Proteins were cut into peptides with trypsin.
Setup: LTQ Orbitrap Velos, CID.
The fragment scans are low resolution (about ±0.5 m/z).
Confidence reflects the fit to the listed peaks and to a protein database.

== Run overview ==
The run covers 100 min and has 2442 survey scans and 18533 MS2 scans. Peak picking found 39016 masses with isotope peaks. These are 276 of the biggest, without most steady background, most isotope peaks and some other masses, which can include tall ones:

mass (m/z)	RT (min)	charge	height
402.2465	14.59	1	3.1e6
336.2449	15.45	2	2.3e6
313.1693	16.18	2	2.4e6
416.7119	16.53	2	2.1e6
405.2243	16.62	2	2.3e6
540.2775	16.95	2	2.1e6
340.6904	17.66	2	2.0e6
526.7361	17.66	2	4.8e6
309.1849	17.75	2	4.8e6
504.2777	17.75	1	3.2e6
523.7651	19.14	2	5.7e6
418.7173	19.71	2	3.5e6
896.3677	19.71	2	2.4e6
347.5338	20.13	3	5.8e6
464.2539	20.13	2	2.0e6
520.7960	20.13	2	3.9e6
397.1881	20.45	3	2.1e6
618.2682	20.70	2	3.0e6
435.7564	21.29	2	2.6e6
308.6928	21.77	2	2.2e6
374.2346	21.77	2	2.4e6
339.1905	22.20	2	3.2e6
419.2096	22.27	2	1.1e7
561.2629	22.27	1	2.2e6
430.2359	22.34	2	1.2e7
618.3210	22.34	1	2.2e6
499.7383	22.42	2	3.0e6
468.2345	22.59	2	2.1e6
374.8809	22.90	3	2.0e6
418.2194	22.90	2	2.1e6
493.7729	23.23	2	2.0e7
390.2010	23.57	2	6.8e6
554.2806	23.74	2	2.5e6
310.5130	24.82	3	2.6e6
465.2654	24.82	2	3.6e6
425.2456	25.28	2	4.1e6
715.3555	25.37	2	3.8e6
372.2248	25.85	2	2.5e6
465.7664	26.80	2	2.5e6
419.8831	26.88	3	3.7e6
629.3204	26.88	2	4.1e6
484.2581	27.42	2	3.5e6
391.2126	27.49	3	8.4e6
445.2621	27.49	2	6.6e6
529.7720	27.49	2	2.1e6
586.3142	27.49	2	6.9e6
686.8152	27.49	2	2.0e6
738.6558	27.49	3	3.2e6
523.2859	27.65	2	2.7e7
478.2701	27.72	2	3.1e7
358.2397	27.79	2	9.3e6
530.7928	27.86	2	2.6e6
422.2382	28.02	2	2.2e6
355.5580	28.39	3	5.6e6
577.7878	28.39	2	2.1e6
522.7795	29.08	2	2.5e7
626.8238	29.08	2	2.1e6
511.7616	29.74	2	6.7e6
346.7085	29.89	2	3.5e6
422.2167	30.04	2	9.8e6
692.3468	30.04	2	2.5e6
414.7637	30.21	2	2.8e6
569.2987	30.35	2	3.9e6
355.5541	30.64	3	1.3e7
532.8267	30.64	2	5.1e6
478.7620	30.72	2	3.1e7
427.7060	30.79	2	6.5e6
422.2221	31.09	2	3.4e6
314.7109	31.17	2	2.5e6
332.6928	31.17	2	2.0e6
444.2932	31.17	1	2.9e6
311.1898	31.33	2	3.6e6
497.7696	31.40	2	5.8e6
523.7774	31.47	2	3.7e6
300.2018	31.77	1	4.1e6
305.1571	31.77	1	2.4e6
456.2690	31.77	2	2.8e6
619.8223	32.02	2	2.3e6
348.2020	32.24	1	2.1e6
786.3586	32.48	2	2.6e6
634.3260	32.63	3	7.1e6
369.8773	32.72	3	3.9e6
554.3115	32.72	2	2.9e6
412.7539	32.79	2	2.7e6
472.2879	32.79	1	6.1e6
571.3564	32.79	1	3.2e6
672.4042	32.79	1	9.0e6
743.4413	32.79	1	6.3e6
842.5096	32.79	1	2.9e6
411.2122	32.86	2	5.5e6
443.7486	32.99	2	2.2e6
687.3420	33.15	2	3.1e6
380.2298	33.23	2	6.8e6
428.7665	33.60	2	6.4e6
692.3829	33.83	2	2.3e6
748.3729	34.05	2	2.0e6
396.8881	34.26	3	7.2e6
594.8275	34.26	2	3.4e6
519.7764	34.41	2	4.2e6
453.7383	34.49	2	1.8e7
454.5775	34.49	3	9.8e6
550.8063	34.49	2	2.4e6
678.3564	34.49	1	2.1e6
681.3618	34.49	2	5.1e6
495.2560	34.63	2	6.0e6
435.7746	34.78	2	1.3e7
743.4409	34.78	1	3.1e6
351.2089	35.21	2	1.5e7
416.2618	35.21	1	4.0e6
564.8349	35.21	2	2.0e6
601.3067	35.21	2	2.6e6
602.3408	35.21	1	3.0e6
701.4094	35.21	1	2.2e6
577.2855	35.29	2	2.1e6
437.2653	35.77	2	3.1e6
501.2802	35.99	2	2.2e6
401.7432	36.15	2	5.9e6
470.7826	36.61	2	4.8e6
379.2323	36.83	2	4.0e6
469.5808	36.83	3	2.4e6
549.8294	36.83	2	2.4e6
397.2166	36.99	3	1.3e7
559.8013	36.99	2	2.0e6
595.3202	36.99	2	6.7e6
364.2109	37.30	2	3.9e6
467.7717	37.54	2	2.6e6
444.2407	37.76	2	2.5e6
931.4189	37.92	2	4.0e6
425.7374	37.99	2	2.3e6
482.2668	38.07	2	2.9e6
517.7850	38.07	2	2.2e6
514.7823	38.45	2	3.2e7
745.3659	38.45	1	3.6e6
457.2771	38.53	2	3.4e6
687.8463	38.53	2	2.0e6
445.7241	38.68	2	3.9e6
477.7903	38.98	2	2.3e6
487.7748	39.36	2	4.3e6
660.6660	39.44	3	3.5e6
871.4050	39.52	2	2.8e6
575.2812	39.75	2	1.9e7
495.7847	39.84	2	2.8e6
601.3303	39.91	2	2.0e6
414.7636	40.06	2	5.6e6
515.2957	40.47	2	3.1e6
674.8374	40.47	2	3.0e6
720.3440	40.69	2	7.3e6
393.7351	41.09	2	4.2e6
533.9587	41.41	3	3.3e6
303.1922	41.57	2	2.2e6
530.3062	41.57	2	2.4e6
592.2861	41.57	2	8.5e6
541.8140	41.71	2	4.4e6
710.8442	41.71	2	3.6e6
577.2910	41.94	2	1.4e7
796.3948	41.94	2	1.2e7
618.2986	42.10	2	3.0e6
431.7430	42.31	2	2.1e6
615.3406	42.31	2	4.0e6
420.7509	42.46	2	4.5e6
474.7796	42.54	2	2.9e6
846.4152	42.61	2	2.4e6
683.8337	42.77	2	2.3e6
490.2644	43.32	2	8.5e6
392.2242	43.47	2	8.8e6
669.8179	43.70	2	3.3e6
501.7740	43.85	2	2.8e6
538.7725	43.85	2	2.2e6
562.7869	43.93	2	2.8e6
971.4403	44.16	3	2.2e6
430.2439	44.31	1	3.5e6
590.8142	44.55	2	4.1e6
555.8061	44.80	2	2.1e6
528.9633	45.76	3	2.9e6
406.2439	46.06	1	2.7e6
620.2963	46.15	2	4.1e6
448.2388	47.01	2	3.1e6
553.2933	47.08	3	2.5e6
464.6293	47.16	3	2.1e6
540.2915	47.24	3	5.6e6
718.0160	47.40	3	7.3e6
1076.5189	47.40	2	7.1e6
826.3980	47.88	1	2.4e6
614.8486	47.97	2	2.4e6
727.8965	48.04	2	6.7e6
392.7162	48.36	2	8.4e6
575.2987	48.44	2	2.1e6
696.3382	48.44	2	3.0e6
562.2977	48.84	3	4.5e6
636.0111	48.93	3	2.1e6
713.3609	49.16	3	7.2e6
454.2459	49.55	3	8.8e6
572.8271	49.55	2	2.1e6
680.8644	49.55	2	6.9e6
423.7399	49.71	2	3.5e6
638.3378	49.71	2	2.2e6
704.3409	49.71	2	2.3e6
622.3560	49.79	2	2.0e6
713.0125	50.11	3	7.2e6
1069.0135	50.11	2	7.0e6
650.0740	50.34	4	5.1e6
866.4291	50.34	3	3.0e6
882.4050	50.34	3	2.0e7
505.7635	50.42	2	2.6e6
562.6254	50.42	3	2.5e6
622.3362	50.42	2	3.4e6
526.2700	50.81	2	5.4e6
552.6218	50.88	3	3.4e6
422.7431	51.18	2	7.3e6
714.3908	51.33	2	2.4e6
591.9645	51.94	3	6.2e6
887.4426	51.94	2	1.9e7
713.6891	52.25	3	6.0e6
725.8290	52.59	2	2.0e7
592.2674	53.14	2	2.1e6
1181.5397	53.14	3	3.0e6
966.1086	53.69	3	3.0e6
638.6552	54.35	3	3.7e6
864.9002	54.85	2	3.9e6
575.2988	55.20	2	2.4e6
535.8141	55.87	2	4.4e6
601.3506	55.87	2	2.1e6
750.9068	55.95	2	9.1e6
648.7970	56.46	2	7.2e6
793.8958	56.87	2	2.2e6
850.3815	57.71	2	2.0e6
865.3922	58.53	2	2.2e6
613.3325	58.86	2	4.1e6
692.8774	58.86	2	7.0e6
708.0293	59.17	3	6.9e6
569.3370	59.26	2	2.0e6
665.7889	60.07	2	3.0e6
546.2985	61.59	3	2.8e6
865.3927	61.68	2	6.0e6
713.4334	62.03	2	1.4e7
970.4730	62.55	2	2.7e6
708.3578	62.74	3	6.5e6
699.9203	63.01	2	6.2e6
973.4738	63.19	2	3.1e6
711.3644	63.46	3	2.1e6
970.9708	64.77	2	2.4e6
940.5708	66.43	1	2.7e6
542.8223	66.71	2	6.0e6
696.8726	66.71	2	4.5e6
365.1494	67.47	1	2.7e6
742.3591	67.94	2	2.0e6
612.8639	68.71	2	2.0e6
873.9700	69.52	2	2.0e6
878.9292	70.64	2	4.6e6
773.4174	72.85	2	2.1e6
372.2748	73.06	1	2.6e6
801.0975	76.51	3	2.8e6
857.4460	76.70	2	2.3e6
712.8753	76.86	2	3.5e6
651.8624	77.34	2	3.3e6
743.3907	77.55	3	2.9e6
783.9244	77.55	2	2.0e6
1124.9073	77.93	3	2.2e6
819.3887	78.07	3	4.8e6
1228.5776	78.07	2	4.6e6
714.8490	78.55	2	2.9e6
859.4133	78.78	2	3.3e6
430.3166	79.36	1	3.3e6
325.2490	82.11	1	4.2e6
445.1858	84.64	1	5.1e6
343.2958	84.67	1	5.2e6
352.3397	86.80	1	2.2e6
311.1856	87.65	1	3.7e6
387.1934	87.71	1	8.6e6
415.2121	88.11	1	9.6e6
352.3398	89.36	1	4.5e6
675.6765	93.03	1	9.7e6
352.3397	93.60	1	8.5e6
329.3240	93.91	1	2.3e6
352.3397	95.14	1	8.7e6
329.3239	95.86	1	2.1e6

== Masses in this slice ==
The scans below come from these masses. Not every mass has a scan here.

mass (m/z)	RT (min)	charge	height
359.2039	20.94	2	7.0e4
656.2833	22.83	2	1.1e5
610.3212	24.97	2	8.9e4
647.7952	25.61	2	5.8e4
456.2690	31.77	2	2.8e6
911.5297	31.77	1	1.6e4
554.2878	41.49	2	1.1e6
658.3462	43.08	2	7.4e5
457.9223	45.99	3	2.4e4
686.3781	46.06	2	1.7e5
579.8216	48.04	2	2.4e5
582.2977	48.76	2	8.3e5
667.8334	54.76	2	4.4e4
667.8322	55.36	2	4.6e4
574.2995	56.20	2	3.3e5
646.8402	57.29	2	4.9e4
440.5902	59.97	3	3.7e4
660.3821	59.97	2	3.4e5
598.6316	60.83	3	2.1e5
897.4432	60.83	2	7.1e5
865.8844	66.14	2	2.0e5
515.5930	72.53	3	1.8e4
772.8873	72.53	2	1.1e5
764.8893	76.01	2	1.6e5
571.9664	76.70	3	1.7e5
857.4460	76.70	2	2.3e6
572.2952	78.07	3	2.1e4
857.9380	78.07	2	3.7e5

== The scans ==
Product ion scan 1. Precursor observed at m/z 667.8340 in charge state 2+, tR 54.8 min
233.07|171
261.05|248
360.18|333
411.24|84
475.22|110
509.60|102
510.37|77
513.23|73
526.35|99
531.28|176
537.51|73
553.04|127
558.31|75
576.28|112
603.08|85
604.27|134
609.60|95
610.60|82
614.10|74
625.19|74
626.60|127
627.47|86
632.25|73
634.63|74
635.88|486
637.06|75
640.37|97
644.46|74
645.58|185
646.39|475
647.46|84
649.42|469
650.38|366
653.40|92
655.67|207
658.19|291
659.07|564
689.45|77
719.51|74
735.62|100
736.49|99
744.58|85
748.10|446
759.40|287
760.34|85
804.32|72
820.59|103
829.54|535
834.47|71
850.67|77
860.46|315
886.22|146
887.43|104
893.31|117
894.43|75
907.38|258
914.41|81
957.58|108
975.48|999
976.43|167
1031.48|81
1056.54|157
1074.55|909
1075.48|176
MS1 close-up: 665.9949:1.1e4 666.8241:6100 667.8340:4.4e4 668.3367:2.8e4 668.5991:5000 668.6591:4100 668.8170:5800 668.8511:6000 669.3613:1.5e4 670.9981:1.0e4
Matched peaks:
* 233.07 = a(2)
* 261.05 = b(2)
* 360.18 = b(3)
* 475.22 = b(4)
* 513.23 = y(4)-H2O
* 531.28 = y(4)
* 558.31 = b(5)-H2O
* 576.28 = b(5)
* 646.39 = y(5)
* 647.46 = y(5) iso1
* 659.07 = prec-H2O++
* 689.45 = b(6)
* 759.40 = y(6)
* 760.34 = y(6) iso1
* 804.32 = b(7)
* 860.46 = y(7)
* 975.48 = y(8)
* 976.43 = y(8) iso1
* 1031.48 = b(9)
* 1056.54 = y(9)-H2O
* 1074.55 = y(9)
* 1075.48 = y(9) iso1
What it could be: {"M[Oxidation]IVDTLDNLER": "high"}

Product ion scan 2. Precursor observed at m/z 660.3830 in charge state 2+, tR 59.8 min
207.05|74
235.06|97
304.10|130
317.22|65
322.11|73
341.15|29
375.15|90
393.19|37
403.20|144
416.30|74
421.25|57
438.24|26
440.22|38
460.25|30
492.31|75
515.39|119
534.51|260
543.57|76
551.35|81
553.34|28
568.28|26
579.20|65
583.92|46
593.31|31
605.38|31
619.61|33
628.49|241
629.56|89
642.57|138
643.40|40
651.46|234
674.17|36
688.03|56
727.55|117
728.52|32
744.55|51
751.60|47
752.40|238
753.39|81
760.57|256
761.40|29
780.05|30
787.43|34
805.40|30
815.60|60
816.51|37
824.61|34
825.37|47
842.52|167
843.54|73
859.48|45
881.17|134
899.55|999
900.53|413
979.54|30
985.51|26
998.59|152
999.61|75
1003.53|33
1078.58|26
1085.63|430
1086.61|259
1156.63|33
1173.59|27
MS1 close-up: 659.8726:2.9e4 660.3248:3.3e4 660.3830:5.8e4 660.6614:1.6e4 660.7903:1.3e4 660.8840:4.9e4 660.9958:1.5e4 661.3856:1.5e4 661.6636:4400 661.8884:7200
Matched peaks:
* 207.05 = a(2)
* 235.06 = b(2)
* 304.10 = b(3)-H2O
* 317.22 = y(3)
* 322.11 = b(3)
* 393.19 = a(4)
* 403.20 = b(4)-H2O
* 416.30 = y(4)
* 421.25 = b(4)
* 460.25 = b(5)-H2O
* 515.39 = y(5)
* 534.51 = y(11)-H2O++
* 593.31 = b(6)
* 628.49 = y(6)
* 629.56 = y(6) iso1
* 651.46 = prec-H2O++
* 727.55 = y(7)
* 728.52 = y(7) iso1
* 787.43 = b(8)-H2O
* 805.40 = b(8)
* 824.61 = y(8)-H2O
* 842.52 = y(8)
* 843.54 = y(8) iso1
* 899.55 = y(9)
* 900.53 = y(9) iso1
* 985.51 = b(10)-H2O
* 998.59 = y(10)
* 999.61 = y(10) iso1
* 1003.53 = b(10)
* 1085.63 = y(11)
* 1086.61 = y(11) iso1
* 1173.59 = b(12)
What it could be: {"YASVGDVIVVAVK": "high"}

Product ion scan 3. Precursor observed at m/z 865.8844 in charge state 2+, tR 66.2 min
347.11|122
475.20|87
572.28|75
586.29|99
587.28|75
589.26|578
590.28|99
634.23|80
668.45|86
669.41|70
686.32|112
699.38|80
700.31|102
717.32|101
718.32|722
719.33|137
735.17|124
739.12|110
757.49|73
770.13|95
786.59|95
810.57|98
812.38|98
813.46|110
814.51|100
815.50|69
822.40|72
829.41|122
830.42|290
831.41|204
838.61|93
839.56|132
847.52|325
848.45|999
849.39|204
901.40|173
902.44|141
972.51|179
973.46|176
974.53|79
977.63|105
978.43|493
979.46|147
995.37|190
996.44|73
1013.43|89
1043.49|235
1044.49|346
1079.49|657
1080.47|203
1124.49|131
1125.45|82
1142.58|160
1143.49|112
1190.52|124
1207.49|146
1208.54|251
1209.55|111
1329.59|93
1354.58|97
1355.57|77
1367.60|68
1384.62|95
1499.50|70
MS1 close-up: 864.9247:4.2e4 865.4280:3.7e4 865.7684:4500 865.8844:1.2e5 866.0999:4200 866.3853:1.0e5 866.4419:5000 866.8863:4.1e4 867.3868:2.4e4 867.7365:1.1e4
Matched peaks:
* 347.11 = y(3)
* 475.20 = y(4)
* 572.28 = y(5)-NH3
* 589.26 = y(5)
* 590.28 = y(5) iso1
* 634.23 = b(6)-H2O
* 700.31 = y(6)-H2O
* 718.32 = y(6)
* 719.33 = y(6) iso1
* 822.40 = y(14)++
* 848.45 = b(8)-H2O
* 978.43 = y(8)
* 979.46 = y(8) iso1
* 995.37 = b(9)-H2O
* 1013.43 = b(9)
* 1079.49 = y(9)
* 1080.47 = y(9) iso1
* 1124.49 = b(10)-H2O
* 1142.58 = b(10)
* 1143.49 = b(10) iso1
* 1190.52 = y(10)-NH3
* 1207.49 = y(10)
* 1354.58 = y(11)
* 1355.57 = y(11) iso1
* 1367.60 = b(12)-NH3
* 1384.62 = b(12)
* 1499.50 = b(13)
What it could be: {"SSN[Deamidated]SFQTLFENQN[Deamidated]GR": "medium", "SSNSFQ[Deamidated]TLFENQN[Deamidated]GR": "very low"}

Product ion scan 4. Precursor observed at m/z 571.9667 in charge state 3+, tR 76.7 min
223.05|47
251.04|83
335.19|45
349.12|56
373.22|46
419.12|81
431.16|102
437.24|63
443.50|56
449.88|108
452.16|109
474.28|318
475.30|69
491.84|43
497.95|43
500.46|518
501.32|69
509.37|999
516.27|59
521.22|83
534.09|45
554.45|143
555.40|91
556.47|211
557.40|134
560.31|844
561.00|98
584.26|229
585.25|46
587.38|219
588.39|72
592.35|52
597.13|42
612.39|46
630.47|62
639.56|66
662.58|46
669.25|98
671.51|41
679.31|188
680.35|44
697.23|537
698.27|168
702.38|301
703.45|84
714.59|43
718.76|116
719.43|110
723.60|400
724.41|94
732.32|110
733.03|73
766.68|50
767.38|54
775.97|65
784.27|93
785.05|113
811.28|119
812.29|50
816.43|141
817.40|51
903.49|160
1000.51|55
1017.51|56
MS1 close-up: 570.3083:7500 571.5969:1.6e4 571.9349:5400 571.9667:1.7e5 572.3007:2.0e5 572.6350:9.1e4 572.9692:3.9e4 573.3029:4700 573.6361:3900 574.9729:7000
Matched peaks:
* 223.05 = a(2)
* 251.04 = b(2)
* 373.22 = y(3)
* 419.12 = b(3)-H2O
* 437.24 = b(3)
* 449.88 = b(7)++
* 452.16 = y(8)++
* 474.28 = y(4)
* 475.30 = y(4) iso1
* 500.46 = y(9)-H2O++
* 509.37 = y(9)++
* 584.26 = b(4)
* 585.25 = b(4) iso1
* 587.38 = y(5)
* 588.39 = y(5) iso1
* 639.56 = y(11)++
* 669.25 = a(5)
* 671.51 = b(11)++
* 679.31 = b(5)-H2O
* 680.35 = b(5)-H2O iso1
* 697.23 = b(5)
* 698.27 = b(5) iso1
* 702.38 = y(6)
* 703.45 = y(6) iso1
* 718.76 = b(12)-H2O++
* 732.32 = y(12)++
* 784.27 = b(13)++
* 811.28 = b(6)
* 812.29 = b(6) iso1
* 816.43 = y(7)
* 817.40 = y(7) iso1
* 903.49 = y(8)
* 1000.51 = y(9)-NH3
* 1017.51 = y(9)
What it could be: {"YSWFINSNDITLLK": "high"}

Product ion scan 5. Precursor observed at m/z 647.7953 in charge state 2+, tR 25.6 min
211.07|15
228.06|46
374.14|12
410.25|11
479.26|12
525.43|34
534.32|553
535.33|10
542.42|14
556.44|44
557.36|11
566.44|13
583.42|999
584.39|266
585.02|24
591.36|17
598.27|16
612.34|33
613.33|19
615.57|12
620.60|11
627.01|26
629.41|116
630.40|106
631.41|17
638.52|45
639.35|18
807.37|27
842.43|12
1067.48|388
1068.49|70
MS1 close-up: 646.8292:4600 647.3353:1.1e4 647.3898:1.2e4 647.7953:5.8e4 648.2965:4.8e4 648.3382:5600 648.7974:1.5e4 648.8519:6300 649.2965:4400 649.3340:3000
Matched peaks:
* 228.06 = b(2)
* 525.43 = y(9)-H2O++
* 534.32 = y(9)++
* 807.37 = y(7)
* 1067.48 = y(9)
* 1068.49 = y(9) iso1
What it could be: {"VQPYSENGMNR": "fairly high"}

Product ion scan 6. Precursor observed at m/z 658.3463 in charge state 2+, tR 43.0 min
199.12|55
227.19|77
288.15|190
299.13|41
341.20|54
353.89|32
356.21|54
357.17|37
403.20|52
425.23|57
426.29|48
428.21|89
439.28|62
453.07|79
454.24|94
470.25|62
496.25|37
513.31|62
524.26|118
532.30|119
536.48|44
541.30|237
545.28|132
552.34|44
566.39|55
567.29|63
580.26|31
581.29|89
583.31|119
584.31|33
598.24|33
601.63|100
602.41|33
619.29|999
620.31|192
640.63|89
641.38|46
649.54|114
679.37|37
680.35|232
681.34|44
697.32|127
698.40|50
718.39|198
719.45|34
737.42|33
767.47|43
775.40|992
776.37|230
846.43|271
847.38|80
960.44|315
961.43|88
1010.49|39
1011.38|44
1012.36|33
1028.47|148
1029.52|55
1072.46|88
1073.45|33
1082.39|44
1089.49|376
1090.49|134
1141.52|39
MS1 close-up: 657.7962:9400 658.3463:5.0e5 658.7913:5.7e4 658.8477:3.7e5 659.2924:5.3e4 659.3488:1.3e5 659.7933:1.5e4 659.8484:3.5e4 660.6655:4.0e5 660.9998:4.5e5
Matched peaks:
* 199.12 = a(2)
* 227.19 = b(2)
* 288.15 = y(2)
* 356.21 = b(3)
* 403.20 = y(3)
* 470.25 = b(4)
* 513.31 = a(5)
* 524.26 = b(5)-NH3
* 532.30 = y(4)
* 541.30 = b(5)
* 545.28 = y(10)++
* 580.26 = b(6)-H2O
* 581.29 = b(6)-NH3
* 598.24 = b(6)
* 619.29 = y(5)
* 620.31 = y(5) iso1
* 649.54 = prec-H2O++
* 679.37 = b(7)-H2O
* 680.35 = b(7)-NH3
* 681.34 = b(7)-NH3 iso1
* 697.32 = b(7)
* 698.40 = b(7) iso1
* 718.39 = y(6)
* 719.45 = y(6) iso1
* 767.47 = b(8)-NH3
* 775.40 = y(7)
* 776.37 = y(7) iso1
* 846.43 = y(8)
* 847.38 = y(8) iso1
* 960.44 = y(9)
* 961.43 = y(9) iso1
* 1010.49 = b(10)-H2O
* 1011.38 = b(10)-NH3
* 1012.36 = b(10)-NH3 iso1
* 1028.47 = b(10)
* 1029.52 = b(10) iso1
* 1072.46 = y(10)-NH3
* 1073.45 = y(10)-NH3 iso1
* 1089.49 = y(10)
* 1090.49 = y(10) iso1
* 1141.52 = b(11)
What it could be: {"ILENAGVSEDIR": "high"}

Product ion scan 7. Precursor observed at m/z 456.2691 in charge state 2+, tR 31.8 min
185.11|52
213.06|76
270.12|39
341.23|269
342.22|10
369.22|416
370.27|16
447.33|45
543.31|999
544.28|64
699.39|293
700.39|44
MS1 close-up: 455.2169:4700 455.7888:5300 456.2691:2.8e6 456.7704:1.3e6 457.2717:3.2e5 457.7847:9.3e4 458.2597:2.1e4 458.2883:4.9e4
Matched peaks:
* 185.11 = a(2)
* 213.06 = b(2)
* 270.12 = b(3)
* 369.22 = b(4)
* 370.27 = b(4) iso1
* 447.33 = prec-H2O++
* 543.31 = y(5)
* 544.28 = y(5) iso1
* 699.39 = y(7)
* 700.39 = y(7) iso1
What it could be: {"LVGVPSSPR": "fairly high"}

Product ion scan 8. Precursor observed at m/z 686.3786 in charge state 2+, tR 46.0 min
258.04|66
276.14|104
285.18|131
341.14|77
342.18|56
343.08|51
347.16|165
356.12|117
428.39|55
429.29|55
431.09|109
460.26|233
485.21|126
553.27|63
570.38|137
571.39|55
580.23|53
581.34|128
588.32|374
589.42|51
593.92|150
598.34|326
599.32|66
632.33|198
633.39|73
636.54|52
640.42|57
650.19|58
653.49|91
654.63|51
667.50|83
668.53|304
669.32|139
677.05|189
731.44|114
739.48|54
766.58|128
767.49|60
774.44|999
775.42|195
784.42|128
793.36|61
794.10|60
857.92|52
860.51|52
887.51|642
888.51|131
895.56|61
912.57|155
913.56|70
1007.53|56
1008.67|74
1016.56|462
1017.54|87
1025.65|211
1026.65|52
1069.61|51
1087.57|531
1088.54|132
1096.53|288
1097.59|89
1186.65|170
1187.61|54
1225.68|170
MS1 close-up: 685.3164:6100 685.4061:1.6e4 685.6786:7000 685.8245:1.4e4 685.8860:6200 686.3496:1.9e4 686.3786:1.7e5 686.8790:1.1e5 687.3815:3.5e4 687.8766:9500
Matched peaks:
* 258.04 = y(2)-H2O
* 276.14 = y(2)
* 285.18 = b(3)
* 347.16 = y(3)
* 356.12 = b(4)
* 460.26 = y(4)
* 485.21 = b(5)
* 570.38 = y(5)-H2O or a(6)
* 580.23 = b(6)-H2O
* 581.34 = b(6)-NH3
* 588.32 = y(5)
* 589.42 = y(5) iso1
* 593.92 = y(11)++
* 598.34 = b(6)
* 599.32 = b(6) iso1
* 774.44 = y(7)
* 775.42 = y(7) iso1
* 784.42 = b(8)
* 887.51 = y(8)
* 888.51 = y(8) iso1
* 895.56 = b(9)-NH3
* 912.57 = b(9)
* 913.56 = b(9) iso1
* 1007.53 = b(10)-H2O
* 1008.67 = b(10)-NH3
* 1016.56 = y(9)
* 1017.54 = y(9) iso1
* 1025.65 = b(10)
* 1026.65 = b(10) iso1
* 1069.61 = y(10)-H2O
* 1087.57 = y(10)
* 1088.54 = y(10) iso1
* 1096.53 = b(11)
* 1097.59 = b(11) iso1
* 1186.65 = y(11)
* 1187.61 = y(11) iso1
* 1225.68 = b(12)
What it could be: {"GQVAELSVQIAEK": "high"}

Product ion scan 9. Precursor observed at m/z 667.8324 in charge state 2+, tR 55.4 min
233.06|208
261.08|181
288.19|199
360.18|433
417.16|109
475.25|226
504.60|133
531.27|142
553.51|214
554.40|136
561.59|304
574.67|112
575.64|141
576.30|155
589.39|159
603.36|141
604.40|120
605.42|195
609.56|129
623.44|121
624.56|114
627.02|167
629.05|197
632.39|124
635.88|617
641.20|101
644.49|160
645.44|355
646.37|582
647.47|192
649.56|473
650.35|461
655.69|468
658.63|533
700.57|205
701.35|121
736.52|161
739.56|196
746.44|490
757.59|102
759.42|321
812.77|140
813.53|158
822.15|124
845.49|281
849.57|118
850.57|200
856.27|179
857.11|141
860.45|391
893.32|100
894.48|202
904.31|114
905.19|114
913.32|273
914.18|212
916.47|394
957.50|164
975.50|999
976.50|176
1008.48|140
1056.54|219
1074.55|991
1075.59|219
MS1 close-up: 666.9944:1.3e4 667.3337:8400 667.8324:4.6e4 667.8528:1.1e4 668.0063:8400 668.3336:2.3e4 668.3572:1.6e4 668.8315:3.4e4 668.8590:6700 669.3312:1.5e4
The same precursor as scan 1. The peaks in common include scan 1's b(4), b(5), y(4), y(5), y(6), y(7), y(8) and y(9).
Matched peaks:
* 233.06 = a(2)
* 261.08 = b(2)
* 360.18 = b(3)
* 417.16 = y(3)
* 475.25 = b(4)
* 531.27 = y(4)
* 576.30 = b(5)
* 646.37 = y(5)
* 647.47 = y(5) iso1
* 658.63 = prec-H2O++
* 759.42 = y(6)
* 860.45 = y(7)
* 957.50 = y(8)-H2O
* 975.50 = y(8)
* 976.50 = y(8) iso1
* 1056.54 = y(9)-H2O
* 1074.55 = y(9)
* 1075.59 = y(9) iso1
What it could be: {"M[Oxidation]IVDTLDNLER": "fairly high"}

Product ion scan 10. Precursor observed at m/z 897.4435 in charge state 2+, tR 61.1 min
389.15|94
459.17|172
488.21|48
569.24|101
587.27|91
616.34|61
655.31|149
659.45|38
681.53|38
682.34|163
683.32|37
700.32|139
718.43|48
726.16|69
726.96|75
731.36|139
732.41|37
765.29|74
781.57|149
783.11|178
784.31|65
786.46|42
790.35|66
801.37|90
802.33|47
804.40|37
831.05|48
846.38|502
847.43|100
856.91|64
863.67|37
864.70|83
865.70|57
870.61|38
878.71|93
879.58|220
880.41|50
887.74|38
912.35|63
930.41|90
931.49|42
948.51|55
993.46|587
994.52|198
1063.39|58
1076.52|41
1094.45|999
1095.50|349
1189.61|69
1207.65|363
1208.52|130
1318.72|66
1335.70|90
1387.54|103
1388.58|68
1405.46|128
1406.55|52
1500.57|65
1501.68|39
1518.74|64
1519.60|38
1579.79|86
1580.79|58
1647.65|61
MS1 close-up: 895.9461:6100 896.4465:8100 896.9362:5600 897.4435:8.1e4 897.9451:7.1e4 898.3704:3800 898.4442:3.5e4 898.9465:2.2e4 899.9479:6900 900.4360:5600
Matched peaks:
* 389.15 = y(3)
* 459.17 = b(4)
* 569.24 = b(5)-H2O
* 587.27 = b(5)
* 616.34 = y(5)
* 682.34 = b(6)-H2O
* 700.32 = b(6)
* 731.36 = y(6)
* 732.41 = y(6) iso1
* 781.57 = y(13)-H2O++
* 790.35 = y(13)++
* 801.37 = b(7)
* 802.33 = b(7) iso1
* 846.38 = y(7)
* 847.43 = y(7) iso1
* 930.41 = b(8)-H2O
* 948.51 = b(8)
* 993.46 = y(8)
* 994.52 = y(8) iso1
* 1063.39 = b(9)
* 1076.52 = y(9)-H2O
* 1094.45 = y(9)
* 1095.50 = y(9) iso1
* 1189.61 = y(10)-H2O
* 1207.65 = y(10)
* 1208.52 = y(10) iso1
* 1335.70 = y(11)
* 1387.54 = b(12)-H2O
* 1518.74 = b(13)
* 1519.60 = b(13) iso1
* 1579.79 = y(13)
* 1580.79 = y(13) iso1
* 1647.65 = b(14)
What it could be: {"TIDEQLTFDDQVIEK": "high"}

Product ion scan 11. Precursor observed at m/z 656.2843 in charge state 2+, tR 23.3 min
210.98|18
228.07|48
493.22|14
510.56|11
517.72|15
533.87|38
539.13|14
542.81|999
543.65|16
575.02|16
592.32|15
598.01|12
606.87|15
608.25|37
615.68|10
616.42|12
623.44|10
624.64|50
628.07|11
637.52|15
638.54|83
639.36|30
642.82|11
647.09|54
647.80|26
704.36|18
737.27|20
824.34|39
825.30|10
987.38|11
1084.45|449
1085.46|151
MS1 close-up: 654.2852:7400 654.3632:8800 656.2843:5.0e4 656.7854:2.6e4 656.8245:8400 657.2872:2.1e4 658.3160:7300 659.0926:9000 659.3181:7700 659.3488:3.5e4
Relative to scan 5, the neutral mass is about 16.98 Da heavier. Shared peaks include scan 5's b(2). Shifted by that mass, divided by the ion's charge: that scan's y(7) to 824.34, y(9) to 1084.45, y(9)++ to 542.81.
Matched peaks:
* 228.07 = b(2)
* 493.22 = y(4)
* 533.87 = y(9)-H2O++
* 542.81 = y(9)++
* 608.25 = y(5)
* 647.09 = prec-H2O++
* 704.36 = b(6)
* 824.34 = y(7)
* 825.30 = y(7) iso1
* 1084.45 = y(9)
* 1085.46 = y(9) iso1
What it could be: {"VQPYSEN[Deamidated]GM[Oxidation]NR": "fairly high"}

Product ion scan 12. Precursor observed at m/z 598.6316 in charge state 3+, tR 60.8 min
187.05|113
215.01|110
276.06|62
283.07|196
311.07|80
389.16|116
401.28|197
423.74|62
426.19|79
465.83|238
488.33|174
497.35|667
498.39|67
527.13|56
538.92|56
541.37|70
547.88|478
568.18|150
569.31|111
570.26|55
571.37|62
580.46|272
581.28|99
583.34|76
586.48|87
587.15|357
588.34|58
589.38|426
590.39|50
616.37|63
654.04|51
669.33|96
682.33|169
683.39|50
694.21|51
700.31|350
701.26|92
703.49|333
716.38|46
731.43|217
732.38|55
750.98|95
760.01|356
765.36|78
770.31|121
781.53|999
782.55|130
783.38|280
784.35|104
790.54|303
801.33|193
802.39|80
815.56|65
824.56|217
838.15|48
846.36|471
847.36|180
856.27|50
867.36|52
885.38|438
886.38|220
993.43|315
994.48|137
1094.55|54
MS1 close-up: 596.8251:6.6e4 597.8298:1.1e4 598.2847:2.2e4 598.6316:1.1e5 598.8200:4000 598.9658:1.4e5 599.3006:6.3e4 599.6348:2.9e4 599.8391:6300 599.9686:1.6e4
Same neutral mass as scan 10, in a different charge state and at about the same time. The peaks in common include that scan's b(7), y(3), y(5), y(6), y(7), y(8), y(9) and y(13)++.
Matched peaks:
* 187.05 = a(2)
* 215.01 = b(2)
* 276.06 = y(2)
* 389.16 = y(3)
* 401.28 = b(7)++
* 423.74 = y(7)++
* 465.83 = b(8)-H2O++
* 488.33 = y(4)
* 497.35 = y(8)++
* 547.88 = y(9)++
* 587.15 = b(5)
* 588.34 = b(5) iso1
* 616.37 = y(5)
* 682.33 = b(6)-H2O
* 683.39 = b(6)-H2O iso1
* 694.21 = b(12)-H2O++
* 700.31 = b(6)
* 701.26 = b(6) iso1
* 703.49 = b(12)++
* 731.43 = y(6)
* 732.38 = y(6) iso1
* 750.98 = b(13)-H2O++
* 760.01 = b(13)++
* 783.38 = b(7)-H2O
* 784.35 = b(7)-H2O iso1
* 790.54 = y(13)++
* 801.33 = b(7)
* 802.39 = b(7) iso1
* 815.56 = b(14)-H2O++
* 824.56 = b(14)++
* 846.36 = y(7)
* 847.36 = y(7) iso1
* 993.43 = y(8)
* 994.48 = y(8) iso1
* 1094.55 = y(9)
What it could be: {"TIDEQLTFDDQVIEK": "high"}

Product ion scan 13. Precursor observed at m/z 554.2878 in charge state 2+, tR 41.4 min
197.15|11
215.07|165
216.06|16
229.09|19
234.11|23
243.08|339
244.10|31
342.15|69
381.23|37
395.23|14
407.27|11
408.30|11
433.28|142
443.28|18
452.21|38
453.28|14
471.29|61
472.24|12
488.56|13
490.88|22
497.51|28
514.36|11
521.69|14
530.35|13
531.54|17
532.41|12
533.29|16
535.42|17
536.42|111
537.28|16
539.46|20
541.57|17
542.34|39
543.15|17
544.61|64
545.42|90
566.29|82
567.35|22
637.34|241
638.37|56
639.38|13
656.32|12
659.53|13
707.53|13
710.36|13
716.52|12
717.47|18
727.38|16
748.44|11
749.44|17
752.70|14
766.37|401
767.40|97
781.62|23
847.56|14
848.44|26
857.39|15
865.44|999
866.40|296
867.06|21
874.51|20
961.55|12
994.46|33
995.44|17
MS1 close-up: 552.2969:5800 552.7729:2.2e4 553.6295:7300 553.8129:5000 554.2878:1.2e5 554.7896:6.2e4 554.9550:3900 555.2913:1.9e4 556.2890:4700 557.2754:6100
Matched peaks:
* 215.07 = a(2)
* 234.11 = y(2)
* 243.08 = b(2)
* 342.15 = b(3)
* 381.23 = y(3)
* 433.28 = y(8)++
* 452.21 = y(4)
* 471.29 = b(4)
* 472.24 = b(4) iso1
* 542.34 = b(5)
* 543.15 = b(5) iso1
* 545.42 = prec-H2O++
* 566.29 = y(5)
* 567.35 = y(5) iso1
* 637.34 = y(6)
* 766.37 = y(7)
* 767.40 = y(7) iso1
* 848.44 = y(8)-NH3
* 865.44 = y(8)
* 866.40 = y(8) iso1
* 874.51 = b(8)
* 994.46 = y(9)
* 995.44 = y(9) iso1
What it could be: {"LEVEANAFSK": "high"}

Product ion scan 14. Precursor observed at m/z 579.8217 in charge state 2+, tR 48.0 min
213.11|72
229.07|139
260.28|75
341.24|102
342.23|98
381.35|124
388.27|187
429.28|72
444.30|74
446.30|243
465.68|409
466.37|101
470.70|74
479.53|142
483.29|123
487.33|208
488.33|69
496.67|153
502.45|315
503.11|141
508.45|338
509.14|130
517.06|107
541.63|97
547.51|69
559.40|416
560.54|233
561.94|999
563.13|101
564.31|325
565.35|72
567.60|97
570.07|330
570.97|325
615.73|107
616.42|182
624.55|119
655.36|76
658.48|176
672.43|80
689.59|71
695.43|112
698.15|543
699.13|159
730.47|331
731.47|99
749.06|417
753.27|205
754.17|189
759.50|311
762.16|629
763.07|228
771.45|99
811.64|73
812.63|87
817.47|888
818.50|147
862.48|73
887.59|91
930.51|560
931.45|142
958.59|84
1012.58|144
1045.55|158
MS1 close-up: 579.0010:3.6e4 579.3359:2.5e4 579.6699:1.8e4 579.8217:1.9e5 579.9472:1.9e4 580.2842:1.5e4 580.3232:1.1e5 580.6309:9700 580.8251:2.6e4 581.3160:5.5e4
Matched peaks:
* 229.07 = b(2)
* 342.23 = b(3)
* 388.27 = y(3)
* 429.28 = b(4)
* 465.68 = y(8)++
* 487.33 = y(4)
* 488.33 = y(4) iso1
* 616.42 = y(5)
* 655.36 = b(6)-NH3
* 672.43 = b(6)
* 730.47 = y(6)
* 731.47 = y(6) iso1
* 771.45 = b(7)
* 817.47 = y(7)
* 818.50 = y(7) iso1
* 930.51 = y(8)
* 931.45 = y(8) iso1
* 1012.58 = b(9)
* 1045.55 = y(9)
What it could be: {"IDISNEVLQK": "high"}

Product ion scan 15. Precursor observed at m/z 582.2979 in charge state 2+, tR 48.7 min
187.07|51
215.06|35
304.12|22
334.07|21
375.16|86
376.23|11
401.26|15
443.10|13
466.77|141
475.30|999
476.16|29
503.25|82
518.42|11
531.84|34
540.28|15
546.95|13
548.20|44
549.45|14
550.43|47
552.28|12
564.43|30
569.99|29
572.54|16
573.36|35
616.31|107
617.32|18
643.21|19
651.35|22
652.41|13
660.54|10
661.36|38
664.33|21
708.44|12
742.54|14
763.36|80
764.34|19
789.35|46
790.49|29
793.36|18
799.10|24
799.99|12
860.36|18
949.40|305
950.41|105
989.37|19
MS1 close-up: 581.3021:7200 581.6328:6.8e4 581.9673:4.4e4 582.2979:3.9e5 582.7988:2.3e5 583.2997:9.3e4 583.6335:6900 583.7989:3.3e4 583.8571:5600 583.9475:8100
Matched peaks:
* 187.07 = a(2)
* 215.06 = b(2)
* 304.12 = y(2)
* 375.16 = y(3)
* 376.23 = y(3) iso1
* 475.30 = y(7)++
* 503.25 = y(4)
* 531.84 = y(8)++
* 548.20 = b(4)
* 573.36 = prec-H2O++
* 616.31 = y(5)
* 617.32 = y(5) iso1
* 661.36 = b(5)
* 763.36 = y(6)
* 764.34 = y(6) iso1
* 789.35 = b(6)
* 790.49 = b(6) iso1
* 860.36 = b(7)
* 949.40 = y(7)
* 950.41 = y(7) iso1
What it could be: {"TIWM[Oxidation]LQAER": "high"}

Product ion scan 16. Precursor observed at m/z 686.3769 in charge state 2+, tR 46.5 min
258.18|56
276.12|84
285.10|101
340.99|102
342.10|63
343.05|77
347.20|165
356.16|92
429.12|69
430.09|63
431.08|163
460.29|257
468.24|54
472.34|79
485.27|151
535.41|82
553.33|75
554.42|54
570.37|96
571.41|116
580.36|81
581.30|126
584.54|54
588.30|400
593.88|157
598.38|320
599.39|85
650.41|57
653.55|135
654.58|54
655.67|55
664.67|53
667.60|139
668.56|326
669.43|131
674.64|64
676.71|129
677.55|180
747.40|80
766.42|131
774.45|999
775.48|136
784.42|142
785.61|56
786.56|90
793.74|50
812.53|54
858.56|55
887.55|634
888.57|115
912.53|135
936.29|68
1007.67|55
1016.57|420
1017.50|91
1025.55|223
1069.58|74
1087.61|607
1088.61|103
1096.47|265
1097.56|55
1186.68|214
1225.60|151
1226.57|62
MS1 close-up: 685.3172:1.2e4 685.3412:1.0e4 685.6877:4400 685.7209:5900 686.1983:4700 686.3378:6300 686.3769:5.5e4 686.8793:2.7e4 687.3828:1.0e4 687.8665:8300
The same precursor as scan 8. Recurring here: scan 8's y(4), y(5), y(7), y(8), y(9), y(10), y(11) and y(11)++.
Matched peaks:
* 258.18 = y(2)-H2O
* 276.12 = y(2)
* 285.10 = b(3)
* 347.20 = y(3)
* 356.16 = b(4)
* 460.29 = y(4)
* 468.24 = b(5)-NH3
* 485.27 = b(5)
* 535.41 = y(10)-H2O++
* 570.37 = y(5)-H2O or a(6)
* 571.41 = y(5)-NH3
* 580.36 = b(6)-H2O
* 581.30 = b(6)-NH3
* 588.30 = y(5)
* 593.88 = y(11)++
* 598.38 = b(6)
* 599.39 = b(6) iso1
* 677.55 = prec-H2O++
* 766.42 = b(8)-H2O
* 774.45 = y(7)
* 775.48 = y(7) iso1
* 784.42 = b(8)
* 785.61 = b(8) iso1
* 887.55 = y(8)
* 888.57 = y(8) iso1
* 912.53 = b(9)
* 1007.67 = b(10)-H2O
* 1016.57 = y(9)
* 1017.50 = y(9) iso1
* 1025.55 = b(10)
* 1069.58 = y(10)-H2O
* 1087.61 = y(10)
* 1088.61 = y(10) iso1
* 1096.47 = b(11)
* 1097.56 = b(11) iso1
* 1186.68 = y(11)
* 1225.60 = b(12)
* 1226.57 = b(12) iso1
What it could be: {"GQVAELSVQIAEK": "high"}

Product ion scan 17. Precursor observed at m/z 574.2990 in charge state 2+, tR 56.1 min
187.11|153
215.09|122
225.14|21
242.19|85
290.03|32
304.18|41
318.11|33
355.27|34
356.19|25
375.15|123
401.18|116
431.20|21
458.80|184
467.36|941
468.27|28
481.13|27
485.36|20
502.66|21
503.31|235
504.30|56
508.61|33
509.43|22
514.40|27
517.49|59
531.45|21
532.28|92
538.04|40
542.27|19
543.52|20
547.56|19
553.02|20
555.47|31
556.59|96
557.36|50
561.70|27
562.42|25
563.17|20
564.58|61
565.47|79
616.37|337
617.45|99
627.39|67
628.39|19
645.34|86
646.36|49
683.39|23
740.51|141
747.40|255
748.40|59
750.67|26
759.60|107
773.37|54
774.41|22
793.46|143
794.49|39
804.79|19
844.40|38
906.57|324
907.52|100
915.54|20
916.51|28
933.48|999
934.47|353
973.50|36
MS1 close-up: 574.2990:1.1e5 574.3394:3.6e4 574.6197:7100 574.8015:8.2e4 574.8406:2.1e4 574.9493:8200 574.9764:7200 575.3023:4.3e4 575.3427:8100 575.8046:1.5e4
Against scan 15, this peptide measures about 16.00 Da lighter. Shared peaks include scan 15's b(2), y(2), y(3), y(4) and y(5). Shifted by that mass: that scan's b(4) to 532.28, b(5) to 645.34, b(6) to 773.37, b(7) to 844.40, y(6) to 747.40.
Matched peaks:
* 187.11 = a(2)
* 215.09 = b(2)
* 304.18 = y(2)
* 375.15 = y(3)
* 401.18 = b(3)
* 467.36 = y(7)++
* 485.36 = y(4)-H2O
* 503.31 = y(4)
* 532.28 = b(4)
* 616.37 = y(5)
* 617.45 = y(5) iso1
* 627.39 = b(5)-H2O
* 628.39 = b(5)-H2O iso1
* 645.34 = b(5)
* 646.36 = b(5) iso1
* 747.40 = y(6)
* 748.40 = y(6) iso1
* 773.37 = b(6)
* 774.41 = b(6) iso1
* 844.40 = b(7)
* 915.54 = y(7)-H2O
* 916.51 = y(7)-NH3
* 933.48 = y(7)
* 934.47 = y(7) iso1
* 973.50 = b(8)
What it could be: {"TIWMLQAER": "high"}

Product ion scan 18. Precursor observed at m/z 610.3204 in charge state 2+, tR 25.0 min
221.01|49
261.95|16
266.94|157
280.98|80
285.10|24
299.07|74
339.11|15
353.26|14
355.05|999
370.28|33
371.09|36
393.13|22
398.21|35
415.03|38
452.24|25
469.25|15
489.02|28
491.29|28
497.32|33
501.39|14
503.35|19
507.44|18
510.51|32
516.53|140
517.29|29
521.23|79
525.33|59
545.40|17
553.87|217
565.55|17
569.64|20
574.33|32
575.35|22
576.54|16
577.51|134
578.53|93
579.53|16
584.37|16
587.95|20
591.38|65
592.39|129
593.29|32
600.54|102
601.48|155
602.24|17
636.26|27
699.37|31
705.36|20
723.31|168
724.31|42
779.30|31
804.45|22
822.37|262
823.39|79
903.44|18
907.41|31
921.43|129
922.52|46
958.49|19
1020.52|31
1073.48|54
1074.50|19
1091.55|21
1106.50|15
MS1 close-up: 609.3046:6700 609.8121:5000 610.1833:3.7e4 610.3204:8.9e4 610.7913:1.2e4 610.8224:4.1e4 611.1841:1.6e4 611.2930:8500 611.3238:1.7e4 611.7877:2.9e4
Matched peaks:
* 266.94 = b(3)-H2O
* 285.10 = b(3)
* 393.13 = y(3)
* 497.32 = b(5)
* 521.23 = y(4)
* 601.48 = prec-H2O++
* 636.26 = y(5)
* 699.37 = b(7)
* 723.31 = y(6)
* 724.31 = y(6) iso1
* 958.49 = b(9)
* 1091.55 = y(10)
What it could be: {"QGVVISN[Deamidated]KMDK": "medium", "QGVIVSN[Deamidated]KMDK": "very low"}

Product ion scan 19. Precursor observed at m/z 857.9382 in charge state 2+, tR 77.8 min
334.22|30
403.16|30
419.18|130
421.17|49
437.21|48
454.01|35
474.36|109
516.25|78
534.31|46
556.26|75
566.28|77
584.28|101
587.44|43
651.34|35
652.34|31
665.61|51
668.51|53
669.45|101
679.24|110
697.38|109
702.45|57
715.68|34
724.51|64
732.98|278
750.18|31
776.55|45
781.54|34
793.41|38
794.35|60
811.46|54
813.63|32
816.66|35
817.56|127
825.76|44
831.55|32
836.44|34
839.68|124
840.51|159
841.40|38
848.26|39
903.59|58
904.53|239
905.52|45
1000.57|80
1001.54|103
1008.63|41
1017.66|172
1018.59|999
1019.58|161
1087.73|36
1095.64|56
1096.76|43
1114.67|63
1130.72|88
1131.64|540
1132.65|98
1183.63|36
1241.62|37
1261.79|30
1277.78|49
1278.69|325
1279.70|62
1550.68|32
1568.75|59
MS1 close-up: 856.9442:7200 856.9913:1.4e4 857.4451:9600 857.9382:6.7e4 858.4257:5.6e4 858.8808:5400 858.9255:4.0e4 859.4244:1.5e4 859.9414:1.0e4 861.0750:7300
Relative to scan 4, this peptide measures about 0.98 Da heavier. Shared peaks include scan 4's b(3), b(4), b(5), b(6), y(4), y(5) and y(6).
Matched peaks:
* 419.18 = b(3)-H2O
* 437.21 = b(3)
* 474.36 = y(4)
* 556.26 = a(4)
* 566.28 = b(4)-H2O
* 584.28 = b(4)
* 587.44 = y(5)
* 669.45 = a(5)
* 679.24 = b(5)-H2O
* 697.38 = b(5)
* 702.45 = y(6)
* 732.98 = y(12)++
* 776.55 = y(13)++
* 793.41 = b(6)-H2O
* 794.35 = b(6)-NH3
* 811.46 = b(6)
* 817.56 = y(7)
* 904.53 = y(8)
* 905.52 = y(8) iso1
* 1000.57 = y(9)-H2O
* 1001.54 = y(9)-NH3
* 1018.59 = y(9)
* 1019.58 = y(9) iso1
* 1114.67 = y(10)-NH3
* 1131.64 = y(10)
* 1132.65 = y(10) iso1
* 1241.62 = b(10)
* 1261.79 = y(11)-NH3
* 1278.69 = y(11)
* 1279.70 = y(11) iso1
* 1550.68 = b(13)-H2O
* 1568.75 = b(13)
What it could be: {"YSWFINSN[Deamidated]DITLLK": "high"}

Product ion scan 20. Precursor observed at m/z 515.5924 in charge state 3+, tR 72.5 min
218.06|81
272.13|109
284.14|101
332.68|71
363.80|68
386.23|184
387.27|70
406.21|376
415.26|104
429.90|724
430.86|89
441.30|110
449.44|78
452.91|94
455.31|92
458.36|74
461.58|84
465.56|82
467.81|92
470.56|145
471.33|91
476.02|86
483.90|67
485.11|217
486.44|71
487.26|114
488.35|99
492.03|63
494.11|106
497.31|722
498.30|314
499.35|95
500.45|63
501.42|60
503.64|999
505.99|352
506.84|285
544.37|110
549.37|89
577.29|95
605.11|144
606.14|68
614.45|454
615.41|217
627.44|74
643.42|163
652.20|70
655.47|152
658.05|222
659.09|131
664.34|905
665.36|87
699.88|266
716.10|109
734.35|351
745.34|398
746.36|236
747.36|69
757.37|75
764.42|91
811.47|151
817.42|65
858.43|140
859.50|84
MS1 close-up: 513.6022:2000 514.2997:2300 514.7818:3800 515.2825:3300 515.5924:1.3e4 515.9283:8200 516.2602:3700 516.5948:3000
Matched peaks:
* 218.06 = y(2)
* 332.68 = y(6)++
* 406.21 = y(7)++
* 441.30 = b(7)++
* 458.36 = b(4)-H2O
* 549.37 = b(9)-H2O++
* 577.29 = y(5)
* 605.11 = b(5)
* 606.14 = b(5) iso1
* 652.20 = y(11)++
* 655.47 = b(11)-H2O++
* 664.34 = y(6) or b(11)++
* 699.88 = b(12)++ or y(12)-H2O++
* 734.35 = b(6)
* 811.47 = y(7)
What it could be: {"QLSFEEFSM[Oxidation]LVAK": "high"}

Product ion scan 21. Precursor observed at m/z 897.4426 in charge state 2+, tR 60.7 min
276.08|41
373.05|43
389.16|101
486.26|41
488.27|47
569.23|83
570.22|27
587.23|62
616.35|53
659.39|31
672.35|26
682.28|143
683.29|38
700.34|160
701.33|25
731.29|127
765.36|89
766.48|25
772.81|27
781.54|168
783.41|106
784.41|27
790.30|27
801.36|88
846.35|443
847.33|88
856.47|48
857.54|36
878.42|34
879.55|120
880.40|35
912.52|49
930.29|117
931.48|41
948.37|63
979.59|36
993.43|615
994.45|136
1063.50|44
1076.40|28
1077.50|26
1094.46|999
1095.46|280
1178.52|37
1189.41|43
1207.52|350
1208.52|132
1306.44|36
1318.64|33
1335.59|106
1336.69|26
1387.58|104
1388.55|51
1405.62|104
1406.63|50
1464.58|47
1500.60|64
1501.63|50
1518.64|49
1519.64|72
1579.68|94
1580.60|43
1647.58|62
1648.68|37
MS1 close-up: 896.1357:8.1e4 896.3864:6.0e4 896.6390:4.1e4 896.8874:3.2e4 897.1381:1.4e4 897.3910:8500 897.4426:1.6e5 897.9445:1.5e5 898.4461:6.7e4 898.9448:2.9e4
Same precursor as scan 10 and at about the same time. Recurring here: scan 10's y(6), y(7), y(8), y(9), y(10), y(11), y(13) and y(13)++.
Matched peaks:
* 276.08 = y(2)
* 389.16 = y(3)
* 488.27 = y(4)
* 569.23 = b(5)-H2O
* 587.23 = b(5)
* 616.35 = y(5)
* 672.35 = a(6)
* 682.28 = b(6)-H2O
* 700.34 = b(6)
* 701.33 = b(6) iso1
* 731.29 = y(6)
* 781.54 = y(13)-H2O++
* 783.41 = b(7)-H2O
* 790.30 = y(13)++
* 801.36 = b(7)
* 846.35 = y(7)
* 847.33 = y(7) iso1
* 930.29 = b(8)-H2O
* 948.37 = b(8)
* 993.43 = y(8)
* 994.45 = y(8) iso1
* 1063.50 = b(9)
* 1076.40 = y(9)-H2O
* 1094.46 = y(9)
* 1095.46 = y(9) iso1
* 1178.52 = b(10)
* 1207.52 = y(10)
* 1208.52 = y(10) iso1
* 1306.44 = b(11)
* 1318.64 = y(11)-NH3
* 1335.59 = y(11)
* 1336.69 = y(11) iso1
* 1387.58 = b(12)-H2O
* 1405.62 = b(12)
* 1406.63 = b(12) iso1
* 1464.58 = y(12)
* 1500.60 = b(13)-H2O
* 1518.64 = b(13)
* 1579.68 = y(13)
* 1580.60 = y(13) iso1
* 1647.58 = b(14)
* 1648.68 = b(14) iso1
What it could be: {"TIDEQLTFDDQVIEK": "high"}

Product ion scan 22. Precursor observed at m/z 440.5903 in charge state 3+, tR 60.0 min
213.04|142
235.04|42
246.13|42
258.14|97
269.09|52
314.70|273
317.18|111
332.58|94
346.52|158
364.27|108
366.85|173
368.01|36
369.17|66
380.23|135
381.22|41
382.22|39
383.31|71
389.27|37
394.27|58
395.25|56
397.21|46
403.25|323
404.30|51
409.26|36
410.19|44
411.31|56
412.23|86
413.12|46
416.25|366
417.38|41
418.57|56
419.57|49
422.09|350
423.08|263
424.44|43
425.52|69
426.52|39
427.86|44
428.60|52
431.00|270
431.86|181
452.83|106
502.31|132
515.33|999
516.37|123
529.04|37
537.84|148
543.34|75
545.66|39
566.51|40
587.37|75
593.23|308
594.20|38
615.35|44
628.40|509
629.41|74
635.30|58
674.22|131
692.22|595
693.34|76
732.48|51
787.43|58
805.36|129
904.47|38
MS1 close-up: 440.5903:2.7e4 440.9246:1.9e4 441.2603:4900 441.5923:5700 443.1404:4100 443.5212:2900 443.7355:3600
The same neutral mass as scan 2, at another charge and at about the same time. Shared peaks include that scan's b(2), b(6), b(8), y(3), y(4), y(5) and y(6).
Matched peaks:
* 235.04 = b(2)
* 246.13 = y(2)
* 258.14 = y(5)++
* 314.70 = y(6)++
* 317.18 = y(3)
* 346.52 = b(7)++
* 364.27 = y(7)++
* 403.25 = b(8)++
* 416.25 = y(4)
* 417.38 = y(4) iso1
* 422.09 = y(8)++
* 452.83 = b(9)++
* 502.31 = b(10)++
* 515.33 = y(5)
* 516.37 = y(5) iso1
* 537.84 = b(11)++
* 543.34 = y(11)++
* 587.37 = b(12)++
* 593.23 = b(6)
* 594.20 = b(6) iso1
* 628.40 = y(6)
* 629.41 = y(6) iso1
* 692.22 = b(7)
* 693.34 = b(7) iso1
* 805.36 = b(8)
* 904.47 = b(9)
What it could be: {"YASVGDVIVVAVK": "high"}

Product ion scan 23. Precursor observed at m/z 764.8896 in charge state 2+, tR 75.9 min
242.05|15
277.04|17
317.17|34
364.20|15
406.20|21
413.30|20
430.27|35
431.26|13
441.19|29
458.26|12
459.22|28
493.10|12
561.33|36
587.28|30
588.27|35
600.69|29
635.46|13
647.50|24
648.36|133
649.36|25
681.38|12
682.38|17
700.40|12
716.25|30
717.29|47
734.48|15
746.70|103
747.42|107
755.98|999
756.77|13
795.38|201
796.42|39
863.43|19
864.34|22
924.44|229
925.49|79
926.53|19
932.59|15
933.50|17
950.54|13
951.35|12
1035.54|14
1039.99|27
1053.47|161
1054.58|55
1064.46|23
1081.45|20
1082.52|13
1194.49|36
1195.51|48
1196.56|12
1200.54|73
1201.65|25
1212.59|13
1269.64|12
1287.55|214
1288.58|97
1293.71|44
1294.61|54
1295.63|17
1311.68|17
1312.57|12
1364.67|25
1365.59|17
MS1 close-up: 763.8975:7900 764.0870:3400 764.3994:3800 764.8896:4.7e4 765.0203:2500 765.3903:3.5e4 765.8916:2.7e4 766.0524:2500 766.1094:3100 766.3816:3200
Matched peaks:
* 317.17 = y(3)
* 413.30 = y(4)-NH3
* 430.27 = y(4)
* 431.26 = y(4) iso1
* 459.22 = b(4)-NH3
* 561.33 = y(5)
* 587.28 = b(5)-H2O
* 588.27 = b(5)-NH3
* 600.69 = y(10)++
* 648.36 = y(6)
* 649.36 = y(6) iso1
* 716.25 = b(6)-H2O
* 717.29 = b(6)-NH3
* 755.98 = prec-H2O++
* 795.38 = y(7)
* 796.42 = y(7) iso1
* 864.34 = b(7)-NH3
* 924.44 = y(8)
* 925.49 = y(8) iso1
* 1053.47 = y(9)
* 1054.58 = y(9) iso1
* 1194.49 = b(10)-H2O
* 1195.51 = b(10)-NH3
* 1196.56 = b(10)-NH3 iso1
* 1200.54 = y(10)
* 1201.65 = y(10) iso1
* 1287.55 = y(11)
* 1288.58 = y(11) iso1
* 1293.71 = b(11)-H2O
* 1294.61 = b(11)-NH3
* 1295.63 = b(11)-NH3 iso1
* 1364.67 = b(12)-H2O
What it could be: {"QLSFEEFSMLVAK": "high"}

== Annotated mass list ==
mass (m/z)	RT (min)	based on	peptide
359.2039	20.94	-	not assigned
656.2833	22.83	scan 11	VQPYSEN[Deamidated]GM[Oxidation]NR
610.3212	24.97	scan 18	QGVVISN[Deamidated]KMDK (uncertain)
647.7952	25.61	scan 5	VQPYSENGMNR
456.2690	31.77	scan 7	LVGVPSSPR
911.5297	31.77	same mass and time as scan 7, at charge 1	LVGVPSSPR
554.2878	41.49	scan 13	LEVEANAFSK
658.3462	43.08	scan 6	ILENAGVSEDIR
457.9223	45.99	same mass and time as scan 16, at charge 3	GQVAELSVQIAEK
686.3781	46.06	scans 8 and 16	GQVAELSVQIAEK
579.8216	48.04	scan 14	IDISNEVLQK
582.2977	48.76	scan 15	TIWM[Oxidation]LQAER
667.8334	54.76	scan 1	M[Oxidation]IVDTLDNLER
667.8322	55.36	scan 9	M[Oxidation]IVDTLDNLER
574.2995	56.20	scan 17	TIWMLQAER
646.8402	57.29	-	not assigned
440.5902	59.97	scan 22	YASVGDVIVVAVK
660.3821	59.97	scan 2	YASVGDVIVVAVK
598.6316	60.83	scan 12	TIDEQLTFDDQVIEK
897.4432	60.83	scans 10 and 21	TIDEQLTFDDQVIEK
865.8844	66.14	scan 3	SSN[Deamidated]SFQTLFENQN[Deamidated]GR (site uncertain)
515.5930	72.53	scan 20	QLSFEEFSM[Oxidation]LVAK
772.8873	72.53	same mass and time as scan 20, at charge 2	QLSFEEFSM[Oxidation]LVAK
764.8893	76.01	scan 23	QLSFEEFSMLVAK
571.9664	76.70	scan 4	YSWFINSNDITLLK
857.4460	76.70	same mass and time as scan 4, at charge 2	YSWFINSNDITLLK
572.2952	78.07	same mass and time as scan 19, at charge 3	YSWFINSN[Deamidated]DITLLK
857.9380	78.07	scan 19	YSWFINSN[Deamidated]DITLLK